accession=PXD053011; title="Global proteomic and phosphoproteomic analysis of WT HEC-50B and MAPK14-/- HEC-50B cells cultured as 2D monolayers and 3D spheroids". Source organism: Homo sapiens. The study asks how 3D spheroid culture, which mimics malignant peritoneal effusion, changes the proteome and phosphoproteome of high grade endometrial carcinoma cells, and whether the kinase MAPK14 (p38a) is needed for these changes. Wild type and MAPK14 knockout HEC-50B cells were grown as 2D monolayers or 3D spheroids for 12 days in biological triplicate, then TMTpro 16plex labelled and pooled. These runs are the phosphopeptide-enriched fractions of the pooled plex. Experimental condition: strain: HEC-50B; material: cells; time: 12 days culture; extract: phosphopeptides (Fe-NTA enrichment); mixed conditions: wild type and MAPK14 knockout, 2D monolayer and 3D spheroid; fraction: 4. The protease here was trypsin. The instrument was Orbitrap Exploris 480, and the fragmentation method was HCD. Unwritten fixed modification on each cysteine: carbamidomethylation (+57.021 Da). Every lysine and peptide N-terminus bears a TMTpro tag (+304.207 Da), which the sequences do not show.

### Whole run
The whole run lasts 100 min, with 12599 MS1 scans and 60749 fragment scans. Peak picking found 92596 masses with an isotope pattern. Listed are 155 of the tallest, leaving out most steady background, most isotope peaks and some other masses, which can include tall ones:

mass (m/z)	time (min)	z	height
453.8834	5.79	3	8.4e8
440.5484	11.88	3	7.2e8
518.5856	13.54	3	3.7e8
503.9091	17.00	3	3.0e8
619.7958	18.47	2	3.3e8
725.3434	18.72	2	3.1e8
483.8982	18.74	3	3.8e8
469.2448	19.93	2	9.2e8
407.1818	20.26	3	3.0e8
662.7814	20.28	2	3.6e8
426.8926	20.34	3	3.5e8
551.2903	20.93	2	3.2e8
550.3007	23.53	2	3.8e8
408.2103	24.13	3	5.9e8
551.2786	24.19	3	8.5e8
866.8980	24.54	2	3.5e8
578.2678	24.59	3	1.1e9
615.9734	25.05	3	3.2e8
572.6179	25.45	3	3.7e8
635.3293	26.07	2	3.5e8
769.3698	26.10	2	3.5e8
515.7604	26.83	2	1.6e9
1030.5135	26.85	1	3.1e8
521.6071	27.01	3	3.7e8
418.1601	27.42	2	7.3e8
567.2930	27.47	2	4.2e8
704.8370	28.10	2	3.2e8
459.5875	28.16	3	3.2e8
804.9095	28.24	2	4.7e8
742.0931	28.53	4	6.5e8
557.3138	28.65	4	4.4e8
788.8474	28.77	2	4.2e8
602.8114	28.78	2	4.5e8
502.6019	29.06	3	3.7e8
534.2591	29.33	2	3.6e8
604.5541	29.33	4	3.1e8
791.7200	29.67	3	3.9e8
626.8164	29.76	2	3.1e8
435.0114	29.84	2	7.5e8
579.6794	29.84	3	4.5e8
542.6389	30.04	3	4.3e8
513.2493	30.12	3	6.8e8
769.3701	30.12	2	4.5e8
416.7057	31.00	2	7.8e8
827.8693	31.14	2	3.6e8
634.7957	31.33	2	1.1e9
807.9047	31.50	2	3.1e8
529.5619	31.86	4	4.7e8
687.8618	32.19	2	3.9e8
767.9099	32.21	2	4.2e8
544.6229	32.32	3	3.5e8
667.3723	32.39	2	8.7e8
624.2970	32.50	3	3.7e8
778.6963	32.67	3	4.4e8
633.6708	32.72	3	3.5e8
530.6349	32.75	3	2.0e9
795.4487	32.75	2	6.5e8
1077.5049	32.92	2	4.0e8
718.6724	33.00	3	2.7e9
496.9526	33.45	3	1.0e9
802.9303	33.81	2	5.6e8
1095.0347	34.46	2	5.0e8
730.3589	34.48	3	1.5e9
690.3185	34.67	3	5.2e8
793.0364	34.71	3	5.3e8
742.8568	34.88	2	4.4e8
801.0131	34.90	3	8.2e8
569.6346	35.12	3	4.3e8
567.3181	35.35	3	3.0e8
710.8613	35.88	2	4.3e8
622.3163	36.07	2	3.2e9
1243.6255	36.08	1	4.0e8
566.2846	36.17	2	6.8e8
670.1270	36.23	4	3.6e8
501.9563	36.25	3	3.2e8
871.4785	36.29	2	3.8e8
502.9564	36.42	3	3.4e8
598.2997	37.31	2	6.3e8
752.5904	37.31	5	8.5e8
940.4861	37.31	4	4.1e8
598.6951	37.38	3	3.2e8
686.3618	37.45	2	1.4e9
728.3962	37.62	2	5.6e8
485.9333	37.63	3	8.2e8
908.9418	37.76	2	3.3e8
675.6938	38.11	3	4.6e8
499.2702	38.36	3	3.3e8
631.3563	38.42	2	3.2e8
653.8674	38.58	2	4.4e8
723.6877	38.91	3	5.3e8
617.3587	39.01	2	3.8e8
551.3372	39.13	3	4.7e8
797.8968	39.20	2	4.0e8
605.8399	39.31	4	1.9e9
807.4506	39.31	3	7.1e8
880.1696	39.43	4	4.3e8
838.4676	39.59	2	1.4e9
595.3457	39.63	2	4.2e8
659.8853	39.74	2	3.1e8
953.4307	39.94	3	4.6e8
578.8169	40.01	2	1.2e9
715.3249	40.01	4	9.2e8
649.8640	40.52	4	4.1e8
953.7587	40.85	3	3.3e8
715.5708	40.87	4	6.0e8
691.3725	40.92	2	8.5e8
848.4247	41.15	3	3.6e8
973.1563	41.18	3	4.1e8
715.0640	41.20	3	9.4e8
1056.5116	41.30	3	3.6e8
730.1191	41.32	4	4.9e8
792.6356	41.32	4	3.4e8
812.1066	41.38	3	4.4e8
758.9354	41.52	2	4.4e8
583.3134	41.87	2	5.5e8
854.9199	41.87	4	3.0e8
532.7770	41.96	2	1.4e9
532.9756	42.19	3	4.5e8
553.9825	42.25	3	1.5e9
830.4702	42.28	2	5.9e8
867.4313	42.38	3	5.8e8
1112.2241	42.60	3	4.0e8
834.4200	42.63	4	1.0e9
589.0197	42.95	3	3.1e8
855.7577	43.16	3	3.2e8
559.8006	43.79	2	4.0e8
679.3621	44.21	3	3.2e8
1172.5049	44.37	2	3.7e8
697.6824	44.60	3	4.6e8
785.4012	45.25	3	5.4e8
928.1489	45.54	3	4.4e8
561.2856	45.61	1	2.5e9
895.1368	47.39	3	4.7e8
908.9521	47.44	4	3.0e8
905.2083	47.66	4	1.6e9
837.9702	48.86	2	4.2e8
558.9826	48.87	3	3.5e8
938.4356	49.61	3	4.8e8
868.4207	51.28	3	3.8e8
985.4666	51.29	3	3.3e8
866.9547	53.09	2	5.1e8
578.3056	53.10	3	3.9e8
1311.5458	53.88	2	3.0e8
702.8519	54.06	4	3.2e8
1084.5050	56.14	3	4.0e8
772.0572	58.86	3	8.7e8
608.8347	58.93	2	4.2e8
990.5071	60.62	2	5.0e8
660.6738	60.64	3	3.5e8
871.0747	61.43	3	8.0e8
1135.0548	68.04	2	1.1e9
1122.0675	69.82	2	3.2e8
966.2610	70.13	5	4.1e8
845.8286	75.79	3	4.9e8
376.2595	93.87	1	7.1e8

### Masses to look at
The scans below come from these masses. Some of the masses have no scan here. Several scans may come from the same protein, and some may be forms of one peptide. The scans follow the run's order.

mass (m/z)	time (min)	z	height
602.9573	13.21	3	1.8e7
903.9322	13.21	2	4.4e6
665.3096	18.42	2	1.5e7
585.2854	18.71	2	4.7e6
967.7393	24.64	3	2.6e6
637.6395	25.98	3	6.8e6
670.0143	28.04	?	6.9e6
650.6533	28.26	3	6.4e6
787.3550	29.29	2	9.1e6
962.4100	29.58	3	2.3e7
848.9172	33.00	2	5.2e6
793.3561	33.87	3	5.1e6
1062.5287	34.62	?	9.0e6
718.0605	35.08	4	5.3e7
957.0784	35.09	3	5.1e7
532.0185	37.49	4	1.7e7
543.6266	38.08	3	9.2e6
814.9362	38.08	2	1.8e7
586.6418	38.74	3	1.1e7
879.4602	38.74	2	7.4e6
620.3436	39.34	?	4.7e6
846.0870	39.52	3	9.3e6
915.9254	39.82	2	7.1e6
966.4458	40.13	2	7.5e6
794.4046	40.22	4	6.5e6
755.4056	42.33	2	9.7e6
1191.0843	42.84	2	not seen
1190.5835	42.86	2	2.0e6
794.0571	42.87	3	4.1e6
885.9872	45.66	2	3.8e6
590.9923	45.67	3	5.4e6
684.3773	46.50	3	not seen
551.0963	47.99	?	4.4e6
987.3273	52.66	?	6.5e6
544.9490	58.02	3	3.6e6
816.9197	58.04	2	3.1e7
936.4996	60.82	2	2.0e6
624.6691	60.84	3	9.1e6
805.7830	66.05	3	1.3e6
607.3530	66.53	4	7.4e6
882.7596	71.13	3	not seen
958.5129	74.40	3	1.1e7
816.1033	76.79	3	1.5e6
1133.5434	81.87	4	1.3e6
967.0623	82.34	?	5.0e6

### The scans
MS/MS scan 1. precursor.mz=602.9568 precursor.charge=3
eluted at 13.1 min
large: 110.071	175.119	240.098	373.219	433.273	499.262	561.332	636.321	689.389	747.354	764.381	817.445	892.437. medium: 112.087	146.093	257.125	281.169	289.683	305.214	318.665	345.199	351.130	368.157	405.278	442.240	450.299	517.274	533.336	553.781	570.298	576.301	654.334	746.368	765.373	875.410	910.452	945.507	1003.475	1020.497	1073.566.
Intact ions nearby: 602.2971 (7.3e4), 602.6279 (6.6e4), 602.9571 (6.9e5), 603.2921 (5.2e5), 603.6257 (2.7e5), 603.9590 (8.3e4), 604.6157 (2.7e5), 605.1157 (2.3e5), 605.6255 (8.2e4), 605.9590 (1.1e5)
Candidate sequences: {"QQQQQQHGS(ph)PTR": 0.99}
Annotation:
immonium H 110.07
immonium R-NH3 112.09
y1 175.12
int QQ 257.13
tag ion 305.21
y6-H3PO4++ 318.67
y3 373.22
a1 405.28
b1 433.27
y4-H3PO4 442.24
y5-H3PO4 499.26
a2 533.34
b2 561.33
precursor-H3PO4+++ 570.30
y6-H3PO4 636.32
b3 689.39
y7-H3PO4 764.38
b4 817.45
y8-H3PO4 892.44
b5 945.51
y9-H3PO4 1020.50
b6 1073.57

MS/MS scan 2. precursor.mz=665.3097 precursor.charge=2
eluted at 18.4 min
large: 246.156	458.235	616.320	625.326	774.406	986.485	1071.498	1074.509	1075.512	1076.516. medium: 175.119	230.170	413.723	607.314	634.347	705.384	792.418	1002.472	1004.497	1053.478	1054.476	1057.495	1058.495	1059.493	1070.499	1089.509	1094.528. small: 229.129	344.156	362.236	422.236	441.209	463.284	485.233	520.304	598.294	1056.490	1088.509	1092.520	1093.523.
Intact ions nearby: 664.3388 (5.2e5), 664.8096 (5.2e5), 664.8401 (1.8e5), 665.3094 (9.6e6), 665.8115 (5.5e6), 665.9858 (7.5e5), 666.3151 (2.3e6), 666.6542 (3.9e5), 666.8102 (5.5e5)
Candidate sequences: {"GTGNAS(ph)PDAR": 0.99}
Annotation:
y1 175.12
y2-NH3 229.13
y2 246.16
y3-NH3 344.16
b1 362.24
y4-NH3 441.21
y4 458.24
b2 463.28
b3 520.30
y6-H3PO4 598.29
precursor-H3PO4++ 616.32
b4 634.35
b5 705.38
b6-H3PO4 774.41
b8-H3PO4 986.49

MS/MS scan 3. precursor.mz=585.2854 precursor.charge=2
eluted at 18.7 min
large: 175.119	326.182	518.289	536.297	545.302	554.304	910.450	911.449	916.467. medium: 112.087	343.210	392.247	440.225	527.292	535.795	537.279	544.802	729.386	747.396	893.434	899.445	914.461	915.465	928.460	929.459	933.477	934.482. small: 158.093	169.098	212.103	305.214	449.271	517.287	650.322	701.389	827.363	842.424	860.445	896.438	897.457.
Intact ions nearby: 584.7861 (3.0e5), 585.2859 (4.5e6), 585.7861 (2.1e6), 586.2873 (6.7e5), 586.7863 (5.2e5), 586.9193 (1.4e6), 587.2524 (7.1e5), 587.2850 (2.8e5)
Candidate sequences: {"SGS(ph)PNPAR": 0.99}
Annotation:
immonium R-NH3 112.09
y1-NH3 158.09
int PA 169.10
y1 175.12
int PN 212.10
tag ion 305.21
y3-NH3 326.18
y3 343.21
b1 392.25
y4-NH3 440.23
b2 449.27
b3-H3PO4 518.29
precursor-H3PO4++ 536.30
y5-NH3 537.28
y5 554.30
b5-H3PO4 729.39
b5 827.36

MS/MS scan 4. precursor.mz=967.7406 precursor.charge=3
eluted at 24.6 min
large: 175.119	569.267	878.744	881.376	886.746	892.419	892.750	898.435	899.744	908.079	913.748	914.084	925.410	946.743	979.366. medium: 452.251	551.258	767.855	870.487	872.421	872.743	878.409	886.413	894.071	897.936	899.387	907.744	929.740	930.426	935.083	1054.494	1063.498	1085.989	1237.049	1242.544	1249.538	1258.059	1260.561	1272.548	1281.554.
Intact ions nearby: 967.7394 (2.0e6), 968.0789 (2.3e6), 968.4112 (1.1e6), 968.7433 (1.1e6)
Candidate sequences: {"M(ox)GPS(ph)GGEGM(ox)EPERRDSQDGSSYR": 0.45, "M(ox)GPSGGEGM(ox)EPERRDS(ph)QDGSSYR": 0.10}
Positional isomers that this scan does not fully resolve.
Annotation under the best match:
y1 175.12
b1 452.25
y5-H2O 551.26
y5 569.27
y13-H2O++ 767.86
y8-H2O 881.38
y8 899.39
precursor-H3PO4+++ 935.08

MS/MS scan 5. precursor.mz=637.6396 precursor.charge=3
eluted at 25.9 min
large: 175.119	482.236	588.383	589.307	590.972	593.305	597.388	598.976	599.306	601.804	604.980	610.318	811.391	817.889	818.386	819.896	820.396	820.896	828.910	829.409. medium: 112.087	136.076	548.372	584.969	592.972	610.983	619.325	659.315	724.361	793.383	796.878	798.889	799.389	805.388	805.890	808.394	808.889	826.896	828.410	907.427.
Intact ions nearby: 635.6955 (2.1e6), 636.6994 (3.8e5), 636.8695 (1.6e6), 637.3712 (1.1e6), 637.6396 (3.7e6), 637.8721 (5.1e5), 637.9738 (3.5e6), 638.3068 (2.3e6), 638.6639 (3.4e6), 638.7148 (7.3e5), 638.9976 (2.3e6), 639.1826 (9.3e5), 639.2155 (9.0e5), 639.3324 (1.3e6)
Candidate sequences: {"S(ph)SDRRNSLEGYSR": 0.45, "SSDRRNS(ph)LEGYSR": 0.30, "SS(ph)DRRNSLEGYSR": 0.15}
Positional isomers that this scan does not fully resolve.
Annotation under the best match:
immonium R-NH3 112.09
immonium Y 136.08
y1 175.12
y4 482.24
precursor-H3PO4+++ 604.98
y10-H2O++ 610.32
y10++ 619.33
y6 724.36
y7-H2O 793.38
y7 811.39
y8-H2O 907.43

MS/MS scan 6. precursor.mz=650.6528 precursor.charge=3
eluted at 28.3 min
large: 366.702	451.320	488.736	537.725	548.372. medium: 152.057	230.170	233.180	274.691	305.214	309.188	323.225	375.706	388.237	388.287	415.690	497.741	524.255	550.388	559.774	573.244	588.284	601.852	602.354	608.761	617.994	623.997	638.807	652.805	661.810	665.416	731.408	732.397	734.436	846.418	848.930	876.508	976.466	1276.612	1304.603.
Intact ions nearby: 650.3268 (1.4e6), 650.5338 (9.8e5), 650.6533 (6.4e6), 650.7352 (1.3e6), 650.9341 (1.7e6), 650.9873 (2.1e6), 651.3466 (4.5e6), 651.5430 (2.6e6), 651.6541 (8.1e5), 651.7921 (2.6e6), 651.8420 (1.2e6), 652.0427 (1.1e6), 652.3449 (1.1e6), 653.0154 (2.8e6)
Candidate sequences: {"RSS(ph)DEDAAGEPK": 0.55, "RS(ph)SDEDAAGEPK": 0.40}
Positional isomers that this scan does not fully resolve.
Annotation under the best match:
y2++ 274.69
tag ion 305.21
b3-H3PO4++ 309.19
b4-H3PO4++ 366.70
b4++ 415.69
y1 451.32
b6-H3PO4++ 488.74
b7-H3PO4++ 524.26
b6++ 537.73
y2 548.37
b8-H3PO4++ 559.77
b7++ 573.24
b9-H3PO4++ 588.28
b8++ 608.76
precursor-H3PO4+++ 617.99
b10-H3PO4++ 652.81
b4-H3PO4 732.40
y4 734.44
y6 876.51
b6-H3PO4 976.47
b10-H3PO4 1304.60

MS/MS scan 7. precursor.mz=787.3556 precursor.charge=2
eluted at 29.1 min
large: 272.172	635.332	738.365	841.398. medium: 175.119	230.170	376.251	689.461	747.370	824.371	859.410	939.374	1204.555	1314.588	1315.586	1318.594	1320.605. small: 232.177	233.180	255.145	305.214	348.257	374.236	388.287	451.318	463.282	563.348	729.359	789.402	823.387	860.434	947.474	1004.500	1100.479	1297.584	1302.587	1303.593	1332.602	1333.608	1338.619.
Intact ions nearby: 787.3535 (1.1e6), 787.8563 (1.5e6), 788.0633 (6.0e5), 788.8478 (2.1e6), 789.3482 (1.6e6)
Candidate sequences: {"ASGDPGASGMS(ph)PR": 0.99}
Annotation:
y1 175.12
y2-NH3 255.15
y2 272.17
tag ion 305.21
a1 348.26
b1 376.25
b2 463.28
b4 635.33
precursor-H3PO4++ 738.37
b6 789.40
y9-H3PO4 841.40
b7 860.43
y9 939.37
b8 947.47
b9 1004.50
y12-H3PO4 1100.48
b11-H3PO4 1204.56

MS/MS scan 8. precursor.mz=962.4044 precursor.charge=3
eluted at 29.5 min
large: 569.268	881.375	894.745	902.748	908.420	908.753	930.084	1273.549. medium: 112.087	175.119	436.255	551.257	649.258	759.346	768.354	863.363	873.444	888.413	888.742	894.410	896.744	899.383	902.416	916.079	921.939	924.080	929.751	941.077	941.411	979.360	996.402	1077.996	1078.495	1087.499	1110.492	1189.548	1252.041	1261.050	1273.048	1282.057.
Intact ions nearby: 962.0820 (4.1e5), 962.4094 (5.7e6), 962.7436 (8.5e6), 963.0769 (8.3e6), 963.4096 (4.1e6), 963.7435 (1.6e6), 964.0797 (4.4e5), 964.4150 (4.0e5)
Candidate sequences: {"MGPS(ph)GGEGM(ox)EPERRDSQDGSSYR": 0.50, "MGPSGGEGM(ox)EPERRDS(ph)QDGSSYR": 0.05}
Positional isomers that this scan does not fully resolve.
Annotation under the best match:
immonium R-NH3 112.09
y1 175.12
b1 436.26
y5-H2O 551.26
y5 569.27
y13-NH3++ 768.35
y8-H2O 881.38
y8 899.38
precursor-H3PO4+++ 929.75
precursor-H3PO4+++ M+1 930.08
precursor-CH4SO+++ 941.08
precursor-CH4SO+++ M+1 941.41
y9-H2O 996.40

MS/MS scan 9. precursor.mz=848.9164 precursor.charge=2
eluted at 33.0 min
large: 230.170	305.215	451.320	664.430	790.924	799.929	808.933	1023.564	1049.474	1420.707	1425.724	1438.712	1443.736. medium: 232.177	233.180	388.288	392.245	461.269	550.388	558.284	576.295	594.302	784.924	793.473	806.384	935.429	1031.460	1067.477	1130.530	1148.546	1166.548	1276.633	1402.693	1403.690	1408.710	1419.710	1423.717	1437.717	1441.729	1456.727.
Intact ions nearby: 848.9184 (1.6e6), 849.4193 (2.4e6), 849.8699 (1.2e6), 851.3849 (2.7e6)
Candidate sequences: {"SS(ph)DTEENVK": 0.80, "SSDT(ph)EENVK": 0.15, "S(ph)SDTEENVK": 0.05}
Positional isomers that this scan does not fully resolve.
Annotation under the best match:
tag ion 305.22
b1 392.25
y1 451.32
b2-H3PO4 461.27
y2 550.39
b3-H3PO4 576.30
y3 664.43
y4 793.47
precursor-H3PO4++ 799.93
b5-H3PO4 806.38
b6-H3PO4 935.43
y6 1023.56
b7-H3PO4 1049.47
b8-H3PO4 1148.55

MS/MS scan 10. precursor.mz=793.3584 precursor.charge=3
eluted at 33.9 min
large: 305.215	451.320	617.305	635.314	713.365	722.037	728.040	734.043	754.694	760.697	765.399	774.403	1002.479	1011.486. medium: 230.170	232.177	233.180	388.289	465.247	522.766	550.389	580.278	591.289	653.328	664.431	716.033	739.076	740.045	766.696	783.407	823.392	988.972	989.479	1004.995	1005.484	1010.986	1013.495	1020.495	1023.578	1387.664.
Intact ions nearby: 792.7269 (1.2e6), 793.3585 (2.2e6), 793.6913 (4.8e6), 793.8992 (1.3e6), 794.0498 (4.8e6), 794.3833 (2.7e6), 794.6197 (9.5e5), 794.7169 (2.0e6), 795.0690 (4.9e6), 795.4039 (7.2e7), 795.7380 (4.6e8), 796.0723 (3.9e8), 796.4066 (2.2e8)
Candidate sequences: {"CTS(ph)PRSS(ph)DTEENVK": 0.40, "CTS(ph)PRS(ph)SDTEENVK": 0.40, "CTS(ph)PRSSDT(ph)EENVK": 0.05}
Positional isomers that this scan does not fully resolve.
Annotation under the best match:
tag ion 305.22
y1 451.32
b1 465.25
y2 550.39
b3-H3PO4 635.31
y3 664.43
precursor-H3PO4+++ 760.70
y11-H3PO4++ 774.40
y11++ 823.39

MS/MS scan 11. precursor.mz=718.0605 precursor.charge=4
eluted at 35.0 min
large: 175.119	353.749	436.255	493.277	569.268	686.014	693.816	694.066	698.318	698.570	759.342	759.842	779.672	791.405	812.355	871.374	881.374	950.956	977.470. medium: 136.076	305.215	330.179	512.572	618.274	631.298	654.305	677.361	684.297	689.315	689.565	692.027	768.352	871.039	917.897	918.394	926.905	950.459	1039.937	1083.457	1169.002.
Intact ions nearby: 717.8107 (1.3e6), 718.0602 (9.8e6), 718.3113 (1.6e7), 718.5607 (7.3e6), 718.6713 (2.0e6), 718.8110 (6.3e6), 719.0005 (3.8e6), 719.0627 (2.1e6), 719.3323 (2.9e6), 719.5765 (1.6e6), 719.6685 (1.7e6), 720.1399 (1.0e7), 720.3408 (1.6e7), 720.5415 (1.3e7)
Candidate sequences: {"MGPSGGEGMEPERRDS(ph)QDGSSYR": 0.90}
Annotation:
immonium Y 136.08
y1 175.12
tag ion 305.22
b1 436.26
b2 493.28
y5 569.27
b4 677.36
y6 684.30
b6 791.41
y7 812.36
b8 977.47

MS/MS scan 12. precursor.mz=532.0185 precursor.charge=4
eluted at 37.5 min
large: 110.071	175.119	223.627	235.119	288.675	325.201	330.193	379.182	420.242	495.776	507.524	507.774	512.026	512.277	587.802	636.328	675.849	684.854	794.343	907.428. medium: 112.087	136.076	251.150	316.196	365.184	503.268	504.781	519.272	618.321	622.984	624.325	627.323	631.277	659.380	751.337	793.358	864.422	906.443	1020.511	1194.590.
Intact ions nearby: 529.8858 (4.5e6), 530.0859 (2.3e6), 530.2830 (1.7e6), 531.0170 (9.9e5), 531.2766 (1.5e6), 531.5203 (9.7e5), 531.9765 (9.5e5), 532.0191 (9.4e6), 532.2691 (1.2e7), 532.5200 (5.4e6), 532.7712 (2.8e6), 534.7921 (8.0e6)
Candidate sequences: {"DRT(ph)PPHLLYSDRDR": 0.99}
Annotation:
immonium H 110.07
immonium R-NH3 112.09
immonium Y 136.08
y1 175.12
y3++ 223.63
int PH 235.12
int HL 251.15
b2++ 288.68
b3-H3PO4++ 330.19
b3++ 379.18
b1 420.24
b6-H3PO4++ 495.78
precursor-H3PO4++++ 507.52
precursor-H3PO4++++ M+1 507.77
y8++ 519.27
y9++ 587.80
y10-H2O++ 627.32
y5-NH3 631.28
y10++ 636.33
b3-H3PO4 659.38
y11-H2O++ 675.85
y11++ 684.85
y6-H2O 793.36
y6-NH3 794.34
y7-H2O 906.44
y7-NH3 907.43
y8-NH3 1020.51

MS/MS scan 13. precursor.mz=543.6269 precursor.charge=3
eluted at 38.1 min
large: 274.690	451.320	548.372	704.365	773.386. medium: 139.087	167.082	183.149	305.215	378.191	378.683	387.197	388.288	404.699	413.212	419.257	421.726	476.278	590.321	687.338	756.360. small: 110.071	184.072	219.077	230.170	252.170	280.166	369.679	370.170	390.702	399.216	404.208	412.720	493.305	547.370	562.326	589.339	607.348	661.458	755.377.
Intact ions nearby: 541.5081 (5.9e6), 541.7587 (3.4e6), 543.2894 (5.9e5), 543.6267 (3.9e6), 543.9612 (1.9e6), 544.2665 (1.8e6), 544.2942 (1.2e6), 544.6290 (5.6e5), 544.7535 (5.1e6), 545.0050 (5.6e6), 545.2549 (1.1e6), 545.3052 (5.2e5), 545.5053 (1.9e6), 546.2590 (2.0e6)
Candidate sequences: {"NGNNS(ph)PLPK": 0.99}
Annotation:
y2++ 274.69
tag ion 305.22
y8+++ 404.21
b1 419.26
y1 451.32
b2 476.28
y2 548.37
a3 562.33
b3 590.32
y3 661.46
b4-NH3 687.34
b4 704.37
b5-H3PO4 773.39

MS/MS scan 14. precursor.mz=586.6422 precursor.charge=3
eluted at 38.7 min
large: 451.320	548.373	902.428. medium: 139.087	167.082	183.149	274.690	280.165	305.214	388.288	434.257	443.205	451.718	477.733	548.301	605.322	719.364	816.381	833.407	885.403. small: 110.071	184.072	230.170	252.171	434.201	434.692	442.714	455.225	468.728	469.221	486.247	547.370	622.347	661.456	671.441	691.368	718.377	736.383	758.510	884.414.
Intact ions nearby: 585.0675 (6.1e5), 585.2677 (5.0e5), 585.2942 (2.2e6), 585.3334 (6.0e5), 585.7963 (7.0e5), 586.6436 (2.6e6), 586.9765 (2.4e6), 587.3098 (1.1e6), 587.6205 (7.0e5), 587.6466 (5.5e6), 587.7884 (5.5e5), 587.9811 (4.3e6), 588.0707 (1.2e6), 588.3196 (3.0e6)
Against scan 13, the neutral mass is about 129.05 Da heavier. The peaks in common include that scan's y1, y2, y2++ and y3. Moved by the same mass: that scan's b1 to 548.30 (b2 here), b2 to 605.32 (b3 here), b3 to 719.36 (b4 here), b4 to 833.41 (b5 here).
Candidate sequences: {"ENGNNS(ph)PLPK": 0.99}
Annotation:
y2++ 274.69
tag ion 305.21
b1 434.26
y1 451.32
b2 548.30
y2 548.37
b3 605.32
y3 661.46
a4 691.37
b4 719.36
y4 758.51
b5-NH3 816.38
b5 833.41
b6-H3PO4 902.43

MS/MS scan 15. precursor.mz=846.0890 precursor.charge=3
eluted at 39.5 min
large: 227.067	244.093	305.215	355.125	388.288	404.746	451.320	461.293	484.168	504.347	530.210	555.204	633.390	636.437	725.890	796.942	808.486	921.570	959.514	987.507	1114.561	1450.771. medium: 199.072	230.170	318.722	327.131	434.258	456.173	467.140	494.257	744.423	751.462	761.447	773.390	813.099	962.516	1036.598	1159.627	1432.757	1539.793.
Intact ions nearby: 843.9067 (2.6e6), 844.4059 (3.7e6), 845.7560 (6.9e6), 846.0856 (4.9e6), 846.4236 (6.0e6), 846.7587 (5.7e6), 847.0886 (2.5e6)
Candidate sequences: {"RNGS(ph)PTPAGSLGGGAVATAGGPGSR": 0.35, "RNGSPT(ph)PAGSLGGGAVATAGGPGSR": 0.20}
Positional isomers that this scan does not fully resolve.
Annotation under the best match:
tag ion 305.22
y9 773.39
y14 1114.56
y19 1539.79

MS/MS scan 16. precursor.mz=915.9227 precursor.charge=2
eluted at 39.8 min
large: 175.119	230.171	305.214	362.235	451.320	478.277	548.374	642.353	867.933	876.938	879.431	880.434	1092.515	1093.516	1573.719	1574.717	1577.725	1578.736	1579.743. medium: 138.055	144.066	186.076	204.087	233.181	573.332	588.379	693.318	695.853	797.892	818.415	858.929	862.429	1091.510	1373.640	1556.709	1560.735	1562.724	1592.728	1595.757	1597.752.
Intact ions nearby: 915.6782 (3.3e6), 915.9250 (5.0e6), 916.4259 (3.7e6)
Candidate sequences: {"GPNS(ph)PDTANDGFVR": 0.90}
Annotation:
y1 175.12
tag ion 305.21
b1 362.24
y4 478.28
b3 573.33
b4-H3PO4 642.35
y8 879.43
y10 1091.51

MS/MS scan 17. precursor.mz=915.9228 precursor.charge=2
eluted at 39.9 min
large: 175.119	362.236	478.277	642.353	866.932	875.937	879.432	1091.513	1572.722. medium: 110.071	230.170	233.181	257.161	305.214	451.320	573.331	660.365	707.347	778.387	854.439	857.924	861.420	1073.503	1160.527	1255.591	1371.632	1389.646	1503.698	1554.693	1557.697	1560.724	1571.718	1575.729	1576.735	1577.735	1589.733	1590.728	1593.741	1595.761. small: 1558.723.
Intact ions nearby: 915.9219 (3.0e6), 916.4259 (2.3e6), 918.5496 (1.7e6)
Same precursor as scan 16 and at about the same time. The peaks in common include that scan's b1, b3, y1, y4, y8 and y10.
Candidate sequences: {"GPNS(ph)PDTANDGFVR": 0.99}
Annotation:
y1 175.12
y2-NH3 257.16
tag ion 305.21
b1 362.24
y4 478.28
b3 573.33
b4-H3PO4 642.35
y6 707.35
y7 778.39
b6-H3PO4 854.44
y8-H2O 861.42
precursor-H3PO4++ 866.93
y8 879.43
y10-H2O 1073.50
y10 1091.51
y11-H3PO4 1160.53
b10-H3PO4 1255.59
y13-H3PO4 1371.63

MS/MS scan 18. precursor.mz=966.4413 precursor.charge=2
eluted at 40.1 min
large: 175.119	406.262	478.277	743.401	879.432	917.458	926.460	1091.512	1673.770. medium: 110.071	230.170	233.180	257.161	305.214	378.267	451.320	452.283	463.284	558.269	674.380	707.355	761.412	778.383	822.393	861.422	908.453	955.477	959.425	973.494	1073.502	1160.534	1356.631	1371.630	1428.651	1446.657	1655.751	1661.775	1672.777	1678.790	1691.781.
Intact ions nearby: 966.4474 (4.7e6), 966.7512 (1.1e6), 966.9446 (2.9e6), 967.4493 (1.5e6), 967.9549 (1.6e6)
Relative to scan 17, this peptide measures about 101.04 Da heavier. Recurring here: that scan's y1, y4, y7, y8 and y10. Shifted by that mass: that scan's b1 to 463.28 (b2 here), b3 to 674.38 (b4 here).
Candidate sequences: {"TGPNS(ph)PDTANDGFVR": 0.95}
Annotation:
y1 175.12
y2-NH3 257.16
tag ion 305.21
a1 378.27
b1 406.26
b2 463.28
y4 478.28
b4 674.38
b5-H3PO4 743.40
y7 778.38
y8-H2O 861.42
y8 879.43
precursor-H3PO4++ 917.46
b7-H3PO4 955.48
y10-H2O 1073.50
y10 1091.51
y11-H3PO4 1160.53
b11-H3PO4 1356.63
y13-H3PO4 1371.63
y14-H3PO4 1428.65

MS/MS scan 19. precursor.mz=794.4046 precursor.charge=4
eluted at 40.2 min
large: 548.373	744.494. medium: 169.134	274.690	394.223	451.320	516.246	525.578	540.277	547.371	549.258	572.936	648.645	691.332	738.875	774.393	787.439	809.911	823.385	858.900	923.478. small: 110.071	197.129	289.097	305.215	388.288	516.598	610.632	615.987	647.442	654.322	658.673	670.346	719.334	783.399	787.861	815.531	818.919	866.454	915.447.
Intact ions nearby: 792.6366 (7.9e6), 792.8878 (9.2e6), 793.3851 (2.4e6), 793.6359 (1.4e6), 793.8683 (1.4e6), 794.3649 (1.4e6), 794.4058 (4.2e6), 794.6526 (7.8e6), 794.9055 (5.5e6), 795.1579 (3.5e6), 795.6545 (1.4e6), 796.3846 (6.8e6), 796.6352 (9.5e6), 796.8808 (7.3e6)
Candidate sequences: {"ERQS(ph)PFHGNHAAINQCQAPVPK": 0.99}
Annotation:
immonium H 110.07
int PV-CO 169.13
int PV 197.13
y2++ 274.69
int QC 289.10
tag ion 305.22
b4-H3PO4++ 394.22
y1 451.32
b10+++ 525.58
y2 548.37
b11+++ 549.26
b12+++ 572.94
b13+++ 610.63
y3 647.44
b14+++ 648.65
b9-H3PO4++ 670.35
b15+++ 691.33
b9++ 719.33
b10-H3PO4++ 738.88
y4 744.49
b11-H3PO4++ 774.39
b4-H3PO4 787.44
b10++ 787.86
b12-H3PO4++ 809.91
y5 815.53
b11++ 823.39
b12++ 858.90
b13-H3PO4++ 866.45
b13++ 915.45
b14-H3PO4++ 923.48

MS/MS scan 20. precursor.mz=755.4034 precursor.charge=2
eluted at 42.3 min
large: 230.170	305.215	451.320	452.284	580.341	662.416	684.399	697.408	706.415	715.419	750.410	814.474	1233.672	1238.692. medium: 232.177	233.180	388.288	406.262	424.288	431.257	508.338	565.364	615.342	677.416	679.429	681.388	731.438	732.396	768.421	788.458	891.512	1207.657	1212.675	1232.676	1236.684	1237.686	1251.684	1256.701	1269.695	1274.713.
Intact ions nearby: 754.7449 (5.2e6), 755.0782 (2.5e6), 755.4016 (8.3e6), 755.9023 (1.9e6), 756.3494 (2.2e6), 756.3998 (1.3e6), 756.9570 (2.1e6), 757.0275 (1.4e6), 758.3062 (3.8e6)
Candidate sequences: {"FQTS(ph)PGGK": 0.99}
Annotation:
tag ion 305.22
a1 424.29
y1 451.32
b1 452.28
y2 508.34
y3 565.36
b2 580.34
y4 662.42
b3 681.39
precursor-H3PO4++ 706.42
y5-H3PO4 731.44
b4-H3PO4 750.41

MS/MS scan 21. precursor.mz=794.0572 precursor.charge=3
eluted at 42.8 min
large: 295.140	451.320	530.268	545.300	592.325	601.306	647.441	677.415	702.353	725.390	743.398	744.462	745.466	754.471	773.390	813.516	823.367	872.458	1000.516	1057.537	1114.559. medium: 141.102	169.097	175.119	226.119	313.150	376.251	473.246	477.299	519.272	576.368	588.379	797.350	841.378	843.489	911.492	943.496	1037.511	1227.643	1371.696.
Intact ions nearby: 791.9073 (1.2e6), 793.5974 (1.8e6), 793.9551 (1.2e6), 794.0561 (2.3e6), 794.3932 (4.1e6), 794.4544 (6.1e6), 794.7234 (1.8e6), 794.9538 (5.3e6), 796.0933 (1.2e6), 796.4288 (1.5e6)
Candidate sequences: {"NGS(ph)PTPAGSLGGGAVATAGGPGSR": 0.99}
Annotation:
int PA-CO 141.10
int PA 169.10
y1 175.12
int PAG 226.12
int PAGS 313.15
y5 473.25
y6 530.27
b3-H3PO4 545.30
y7 601.31
y8 702.35
b5-H3PO4 743.40
y9 773.39
b5-H2O 823.37
b5 841.38
y10 872.46
b7-H3PO4 911.49
y11 943.50
y12 1000.52
y13 1057.54
y14 1114.56
y15 1227.64
y17 1371.70

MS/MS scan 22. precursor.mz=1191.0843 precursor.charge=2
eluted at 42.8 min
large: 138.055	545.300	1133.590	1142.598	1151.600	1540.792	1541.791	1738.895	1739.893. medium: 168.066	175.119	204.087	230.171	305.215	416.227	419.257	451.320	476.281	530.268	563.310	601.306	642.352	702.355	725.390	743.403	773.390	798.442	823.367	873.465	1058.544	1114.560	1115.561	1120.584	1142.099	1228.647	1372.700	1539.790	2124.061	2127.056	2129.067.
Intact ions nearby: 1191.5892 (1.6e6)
Candidate sequences: {"NGSPT(ph)PAGSLGGGAVATAGGPGSR selected as M+1": 0.45, "NGS(ph)PTPAGSLGGGAVATAGGPGSR selected as M+1": 0.40}
Positional isomers that this scan does not fully resolve.
Annotation under the best match:
y1 175.12
tag ion 305.22
y4 416.23
b1 419.26
b2 476.28
y6 530.27
b3-H2O 545.30
b3 563.31
y7 601.31
b4-H2O 642.35
y8 702.36
b5-H3PO4 743.40
y9 773.39
b5-H2O 823.37
y14 1114.56
y14 M+1 1115.56
y19 1539.79
y19 M+1 1540.79
y19 M+2 1541.79

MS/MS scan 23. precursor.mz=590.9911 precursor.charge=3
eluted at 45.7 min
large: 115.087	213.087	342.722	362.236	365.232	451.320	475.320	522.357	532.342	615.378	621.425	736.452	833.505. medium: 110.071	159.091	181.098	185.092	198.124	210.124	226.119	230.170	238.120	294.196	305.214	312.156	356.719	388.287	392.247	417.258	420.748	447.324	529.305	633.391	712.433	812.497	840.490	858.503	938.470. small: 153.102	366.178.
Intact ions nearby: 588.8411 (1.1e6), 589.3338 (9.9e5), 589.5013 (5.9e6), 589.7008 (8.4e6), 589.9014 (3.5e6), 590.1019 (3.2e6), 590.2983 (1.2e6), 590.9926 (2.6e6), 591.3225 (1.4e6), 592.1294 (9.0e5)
Candidate sequences: {"GIGT(ph)PQPDVAK": 0.99}
Annotation:
int PD-CO 185.09
int PQ-CO 198.12
int PD 213.09
int PQ 226.12
tag ion 305.21
int PDV 312.16
b1 362.24
y5++ 417.26
a2 447.32
y1 451.32
b2 475.32
y2 522.36
b3 532.34
b4-H3PO4 615.38
y3 621.43
b5-H3PO4 712.43
y4 736.45
y5 833.51
b6-H3PO4 840.49
b6 938.47

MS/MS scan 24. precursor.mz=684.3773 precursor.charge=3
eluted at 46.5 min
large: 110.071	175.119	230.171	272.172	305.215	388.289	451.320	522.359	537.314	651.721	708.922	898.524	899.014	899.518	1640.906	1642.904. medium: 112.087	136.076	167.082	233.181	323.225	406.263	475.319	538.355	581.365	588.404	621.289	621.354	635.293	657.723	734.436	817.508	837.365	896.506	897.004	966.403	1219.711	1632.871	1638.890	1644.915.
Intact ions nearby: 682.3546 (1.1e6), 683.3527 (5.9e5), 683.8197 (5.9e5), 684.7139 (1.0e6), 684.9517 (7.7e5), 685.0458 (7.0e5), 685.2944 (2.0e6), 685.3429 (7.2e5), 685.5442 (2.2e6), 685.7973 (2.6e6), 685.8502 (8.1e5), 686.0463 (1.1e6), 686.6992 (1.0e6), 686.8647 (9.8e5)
Candidate sequences: {"TGSALSYKPVS(ph)PR": 0.99}
Annotation:
immonium R-NH3 112.09
immonium Y 136.08
y1 175.12
y2 272.17
tag ion 305.22
b1 406.26
y5-H3PO4 537.31
b4 621.35
y5 635.29
precursor-H3PO4+++ 651.72
b8++ 708.92
b5 734.44
y8-H3PO4 1219.71

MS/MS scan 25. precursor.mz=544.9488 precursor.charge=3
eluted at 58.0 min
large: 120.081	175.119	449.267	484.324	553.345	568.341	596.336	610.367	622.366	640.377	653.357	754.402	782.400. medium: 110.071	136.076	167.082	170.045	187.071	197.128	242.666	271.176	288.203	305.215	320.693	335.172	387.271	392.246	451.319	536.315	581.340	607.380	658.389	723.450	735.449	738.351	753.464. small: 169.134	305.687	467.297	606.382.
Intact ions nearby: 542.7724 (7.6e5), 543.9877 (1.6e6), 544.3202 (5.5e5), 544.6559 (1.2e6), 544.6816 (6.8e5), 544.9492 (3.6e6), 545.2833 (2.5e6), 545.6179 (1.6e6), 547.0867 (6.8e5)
Candidate sequences: {"SGFGEISS(ph)PVIR": 0.98}
Annotation:
immonium F 120.08
int PV-CO 169.13
y1 175.12
int GE 187.07
int PV 197.13
y4++ 242.67
y2-NH3 271.18
y2 288.20
tag ion 305.22
y6-H3PO4++ 320.69
y3 387.27
b1 392.25
b2 449.27
y4-NH3 467.30
y4 484.32
y5-H3PO4 553.35
a3 568.34
b3 596.34
y6-H3PO4 640.38
b4 653.36
y6 738.35
y7-H3PO4 753.46
a5 754.40
b5 782.40

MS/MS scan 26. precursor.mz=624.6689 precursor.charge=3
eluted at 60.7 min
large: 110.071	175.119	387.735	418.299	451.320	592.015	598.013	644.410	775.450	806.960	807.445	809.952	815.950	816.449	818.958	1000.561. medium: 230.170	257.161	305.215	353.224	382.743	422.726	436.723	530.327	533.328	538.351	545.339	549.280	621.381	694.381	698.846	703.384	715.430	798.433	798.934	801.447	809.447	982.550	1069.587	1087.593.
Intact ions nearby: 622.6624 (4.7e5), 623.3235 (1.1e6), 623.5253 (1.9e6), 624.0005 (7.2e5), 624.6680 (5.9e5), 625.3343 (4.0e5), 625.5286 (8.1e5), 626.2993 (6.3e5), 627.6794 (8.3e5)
Candidate sequences: {"IMRS(ph)PQMVSAIVR": 0.99}
Annotation:
y1 175.12
y2-NH3 257.16
tag ion 305.22
b3++ 353.22
b4-H3PO4++ 387.74
b1 418.30
b4++ 436.72
y5 545.34
b6++ 549.28
precursor-H3PO4+++ 592.02
y6 644.41
b10-H3PO4++ 694.38
b9-H2O++ 698.85
y7 775.45
y9-H2O 982.55
y9 1000.56
y10-H3PO4 1069.59

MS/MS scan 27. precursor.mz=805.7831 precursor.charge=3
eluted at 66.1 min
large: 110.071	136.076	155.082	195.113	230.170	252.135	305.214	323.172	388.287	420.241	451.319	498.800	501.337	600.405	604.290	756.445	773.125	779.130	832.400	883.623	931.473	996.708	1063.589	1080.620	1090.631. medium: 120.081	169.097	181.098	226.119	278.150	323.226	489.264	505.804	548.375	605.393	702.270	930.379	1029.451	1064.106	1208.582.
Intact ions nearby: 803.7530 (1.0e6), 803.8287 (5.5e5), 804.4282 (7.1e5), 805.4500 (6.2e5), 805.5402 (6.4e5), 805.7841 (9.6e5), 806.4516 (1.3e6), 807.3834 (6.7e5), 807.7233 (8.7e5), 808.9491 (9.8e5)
Candidate sequences: {"DS(ph)DVEVYNIIKK": 0.99}
Annotation:
immonium Y 136.08
tag ion 305.21
b1 420.24
y1 451.32
b2-H3PO4 489.26
b3-H3PO4 604.29
b3 702.27
precursor-H3PO4+++ 773.13
b5-H3PO4 832.40
y2 883.62
b5 930.38
b6-H3PO4 931.47
y3 996.71
b6 1029.45
b8-H3PO4 1208.58

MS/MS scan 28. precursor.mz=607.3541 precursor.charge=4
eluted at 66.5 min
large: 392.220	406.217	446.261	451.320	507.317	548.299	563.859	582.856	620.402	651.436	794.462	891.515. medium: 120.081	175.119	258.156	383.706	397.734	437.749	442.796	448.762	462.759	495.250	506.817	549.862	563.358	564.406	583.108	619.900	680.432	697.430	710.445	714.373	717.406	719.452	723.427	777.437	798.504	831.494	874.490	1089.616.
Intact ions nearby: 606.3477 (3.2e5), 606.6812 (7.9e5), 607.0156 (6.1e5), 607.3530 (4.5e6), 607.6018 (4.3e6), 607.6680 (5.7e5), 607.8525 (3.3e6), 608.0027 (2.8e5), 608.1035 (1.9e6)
Candidate sequences: {"KFELLPTPPLS(ph)PSRR": 0.95, "KFELLPTPPLSPS(ph)RR": 0.05}
Positional isomers that this scan does not fully resolve.
Annotation under the best match:
immonium F 120.08
y1 175.12
y4++ 258.16
y7-H3PO4++ 397.73
b2++ 442.80
y8-H3PO4++ 446.26
y8++ 495.25
b3++ 507.32
b4++ 563.86
precursor-H3PO4++++ 582.86
precursor-H3PO4++++ M+1 583.11
b5++ 620.40
b7-H2O++ 710.45
b7++ 719.45
y7-H3PO4 794.46
y8-H3PO4 891.52
y10-H3PO4 1089.62

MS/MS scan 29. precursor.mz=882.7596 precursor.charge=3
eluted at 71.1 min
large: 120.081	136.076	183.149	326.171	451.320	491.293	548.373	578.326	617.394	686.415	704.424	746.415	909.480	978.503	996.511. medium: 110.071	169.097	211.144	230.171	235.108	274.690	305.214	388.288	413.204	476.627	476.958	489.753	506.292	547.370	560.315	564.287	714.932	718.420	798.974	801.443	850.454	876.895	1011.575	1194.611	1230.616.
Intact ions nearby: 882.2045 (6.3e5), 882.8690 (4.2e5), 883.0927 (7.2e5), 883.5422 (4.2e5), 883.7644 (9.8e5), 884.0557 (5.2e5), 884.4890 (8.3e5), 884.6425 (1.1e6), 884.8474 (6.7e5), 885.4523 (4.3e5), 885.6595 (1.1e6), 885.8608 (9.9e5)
Candidate sequences: {"WSPAYSFSSDSPLDSS(ph)PK": 0.95}
Annotation:
immonium F 120.08
immonium Y 136.08
int PA 169.10
int PL-CO 183.15
int PL 211.14
int AY 235.11
y2++ 274.69
tag ion 305.21
int PLD 326.17
int DSPL 413.20
y1 451.32
b1 491.29
y2 548.37
b2-H2O 560.32
y7++ 564.29
b2 578.33
y3-H3PO4 617.39
y4-H3PO4 704.42
a4 718.42
b4 746.42
b5 909.48
b6-H2O 978.50
b6 996.51
b8 1230.62

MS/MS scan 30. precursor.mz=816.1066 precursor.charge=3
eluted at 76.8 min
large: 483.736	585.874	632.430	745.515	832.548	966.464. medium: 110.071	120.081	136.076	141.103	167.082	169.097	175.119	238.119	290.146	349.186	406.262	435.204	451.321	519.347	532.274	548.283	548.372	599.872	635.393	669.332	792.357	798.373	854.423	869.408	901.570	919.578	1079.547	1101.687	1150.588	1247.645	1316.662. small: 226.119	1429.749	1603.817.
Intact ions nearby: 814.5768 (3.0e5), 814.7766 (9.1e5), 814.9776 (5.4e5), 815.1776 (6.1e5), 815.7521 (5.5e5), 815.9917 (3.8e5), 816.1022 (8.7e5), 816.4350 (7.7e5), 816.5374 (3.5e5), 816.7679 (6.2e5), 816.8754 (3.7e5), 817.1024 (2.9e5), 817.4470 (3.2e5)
Candidate sequences: {"TLLISSLS(ph)PALPAEHLEDR": 0.90}
Annotation:
immonium H 110.07
int PA-CO 141.10
int PA 169.10
y1 175.12
y2 290.15
b1 406.26
y8++ 483.74
b2 519.35
y4 532.27
int PAEHL 548.28
b3 632.43
y5 669.33
b4 745.52
y6 798.37
b5 832.55
y7 869.41
b6-H2O 901.57
b6 919.58
y8 966.46
y9 1079.55
b8-H3PO4 1101.69
y10 1150.59
y11 1247.65
y12-H3PO4 1316.66
y13-H3PO4 1429.75
y15-H3PO4 1603.82

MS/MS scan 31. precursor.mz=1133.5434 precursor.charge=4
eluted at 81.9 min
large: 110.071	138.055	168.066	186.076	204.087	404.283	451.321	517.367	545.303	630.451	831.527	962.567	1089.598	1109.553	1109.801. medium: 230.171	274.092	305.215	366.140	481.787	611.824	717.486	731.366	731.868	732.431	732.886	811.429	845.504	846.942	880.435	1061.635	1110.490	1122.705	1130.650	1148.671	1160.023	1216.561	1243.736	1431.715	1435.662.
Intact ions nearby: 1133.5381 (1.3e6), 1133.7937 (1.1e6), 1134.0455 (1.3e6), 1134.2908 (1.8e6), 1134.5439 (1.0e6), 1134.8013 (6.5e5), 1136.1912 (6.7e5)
Candidate sequences: {"VILSNMVSIS(ph)SEPFGHLVDDDDISDQEDHRSEEK": 0.40, "VILSNMVSISS(ph)EPFGHLVDDDDISDQEDHRSEEK": 0.30, "VILSNMVSISSEPFGHLVDDDDIS(ph)DQEDHRSEEK": 0.15}
Positional isomers that this scan does not fully resolve.
Annotation under the best match:
immonium H 110.07
tag ion 305.22
b1 404.28
y1 451.32
b2 517.37
y6++ 545.30
b3 630.45
b4 717.49
y9++ 731.37
y9++ M+1 731.87
b5 831.53
b6 962.57
b7 1061.64
y6 1089.60
y16-NH3++ 1110.49
b8-H2O 1130.65
b8 1148.67
y17-NH3++ 1160.02
y18-NH3++ 1216.56
b9-H2O 1243.74
y22-NH3++ 1435.66

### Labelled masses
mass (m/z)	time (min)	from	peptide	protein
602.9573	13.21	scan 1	QQQQQQHGS(ph)PTR	FAM117B
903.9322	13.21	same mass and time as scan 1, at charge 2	QQQQQQHGS(ph)PTR	FAM117B
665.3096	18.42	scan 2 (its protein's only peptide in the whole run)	GTGNAS(ph)PDAR	UNC13B (rests on one peptide)
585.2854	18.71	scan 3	SGS(ph)PNPAR	MYC
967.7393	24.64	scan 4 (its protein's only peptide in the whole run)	M(ox)GPS(ph)GGEGM(ox)EPERRDSQDGSSYR (only a guess)	LASP1, if the peptide is right (rests on one peptide)
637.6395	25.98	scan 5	S(ph)SDRRNSLEGYSR (site uncertain)	RBM15B
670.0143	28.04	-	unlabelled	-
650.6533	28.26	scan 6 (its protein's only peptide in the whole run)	RSS(ph)DEDAAGEPK (site uncertain)	POLR3C (rests on one peptide)
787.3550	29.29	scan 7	ASGDPGASGMS(ph)PR	RBM15B
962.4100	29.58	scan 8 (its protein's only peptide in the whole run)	MGPS(ph)GGEGM(ox)EPERRDSQDGSSYR (uncertain)	LASP1, if the peptide is right (rests on one peptide)
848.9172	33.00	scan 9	SS(ph)DTEENVK (site uncertain)	MYC
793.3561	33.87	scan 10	CTS(ph)PRSS(ph)DTEENVK (site uncertain)	MYC
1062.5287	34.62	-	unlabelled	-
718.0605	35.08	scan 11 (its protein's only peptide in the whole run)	MGPSGGEGMEPERRDS(ph)QDGSSYR	LASP1 (rests on one peptide)
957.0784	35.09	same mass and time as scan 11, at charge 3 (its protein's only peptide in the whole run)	MGPSGGEGMEPERRDS(ph)QDGSSYR	LASP1 (rests on one peptide)
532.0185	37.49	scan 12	DRT(ph)PPHLLYSDRDR	RBM15B
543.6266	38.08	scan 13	NGNNS(ph)PLPK	FAM117B
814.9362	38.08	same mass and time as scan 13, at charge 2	NGNNS(ph)PLPK	FAM117B
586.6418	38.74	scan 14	ENGNNS(ph)PLPK	FAM117B
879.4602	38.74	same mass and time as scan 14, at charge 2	ENGNNS(ph)PLPK	FAM117B
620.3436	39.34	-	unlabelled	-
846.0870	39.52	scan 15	RNGS(ph)PTPAGSLGGGAVATAGGPGSR (only a guess)	FAM117B, if the peptide is right
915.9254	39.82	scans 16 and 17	GPNS(ph)PDTANDGFVR	HNRNPH1 (or a close relative)
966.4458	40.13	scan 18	TGPNS(ph)PDTANDGFVR	HNRNPH1 (or a close relative)
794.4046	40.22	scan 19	ERQS(ph)PFHGNHAAINQCQAPVPK	FAM117B
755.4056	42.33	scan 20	FQTS(ph)PGGK	MECP2
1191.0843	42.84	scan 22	NGSPT(ph)PAGSLGGGAVATAGGPGSR selected as M+1 (site uncertain)	FAM117B
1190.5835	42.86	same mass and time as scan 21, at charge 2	NGS(ph)PTPAGSLGGGAVATAGGPGSR	FAM117B
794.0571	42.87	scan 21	NGS(ph)PTPAGSLGGGAVATAGGPGSR	FAM117B
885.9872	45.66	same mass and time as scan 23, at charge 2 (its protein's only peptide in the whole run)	GIGT(ph)PQPDVAK	ZHX2 (rests on one peptide)
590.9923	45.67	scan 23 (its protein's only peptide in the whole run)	GIGT(ph)PQPDVAK	ZHX2 (rests on one peptide)
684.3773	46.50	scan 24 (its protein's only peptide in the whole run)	TGSALSYKPVS(ph)PR	HIVEP3 (rests on one peptide)
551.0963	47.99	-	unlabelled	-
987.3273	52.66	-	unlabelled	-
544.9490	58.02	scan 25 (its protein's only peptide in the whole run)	SGFGEISS(ph)PVIR	NUP107 (rests on one peptide)
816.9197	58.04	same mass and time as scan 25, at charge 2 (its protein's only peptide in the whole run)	SGFGEISS(ph)PVIR	NUP107 (rests on one peptide)
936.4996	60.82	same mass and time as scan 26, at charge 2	IMRS(ph)PQMVSAIVR	CTNNB1
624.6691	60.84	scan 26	IMRS(ph)PQMVSAIVR	CTNNB1
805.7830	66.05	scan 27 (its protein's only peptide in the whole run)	DS(ph)DVEVYNIIKK	SHMT1 (rests on one peptide)
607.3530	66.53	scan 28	KFELLPTPPLS(ph)PSRR (site uncertain)	MYC
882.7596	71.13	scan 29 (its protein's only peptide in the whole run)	WSPAYSFSSDSPLDSS(ph)PK	DAGLB (rests on one peptide)
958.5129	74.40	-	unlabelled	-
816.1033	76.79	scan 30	TLLISSLS(ph)PALPAEHLEDR	RBM15B
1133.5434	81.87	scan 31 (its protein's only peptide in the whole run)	VILSNMVSIS(ph)SEPFGHLVDDDDISDQEDHRSEEK (site uncertain)	EIPR1 (rests on one peptide)
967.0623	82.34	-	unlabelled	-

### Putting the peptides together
- Scans 1, 13, 14, 19, 21 and 22: 5 peptides of Protein FAM117B (FAM117B, Q6P1L5). These scans cover residues 8-31, 45-56, 304-325 and 444-453 of its 589 residues. Scan 15 may belong here too.
- Scans 3, 9, 10 and 28: 4 peptides of Myc proto-oncogene protein (MYC, P01106). These scans cover residues 67-81, 174-181 and 357-370 of its 454 residues.
- Scans 5, 7, 12 and 30: 4 peptides of Putative RNA-binding protein 15B (RBM15B, Q8NDT2). These scans cover residues 99-111, 140-158, 530-543 and 556-568 of its 890 residues.
- Scans 16, 17 and 18: 2 peptides of Heterogeneous nuclear ribonucleoprotein H (HNRNPH1, P31943). These scans cover residues 100-114 of its 449 residues. Each could also come from a close relative.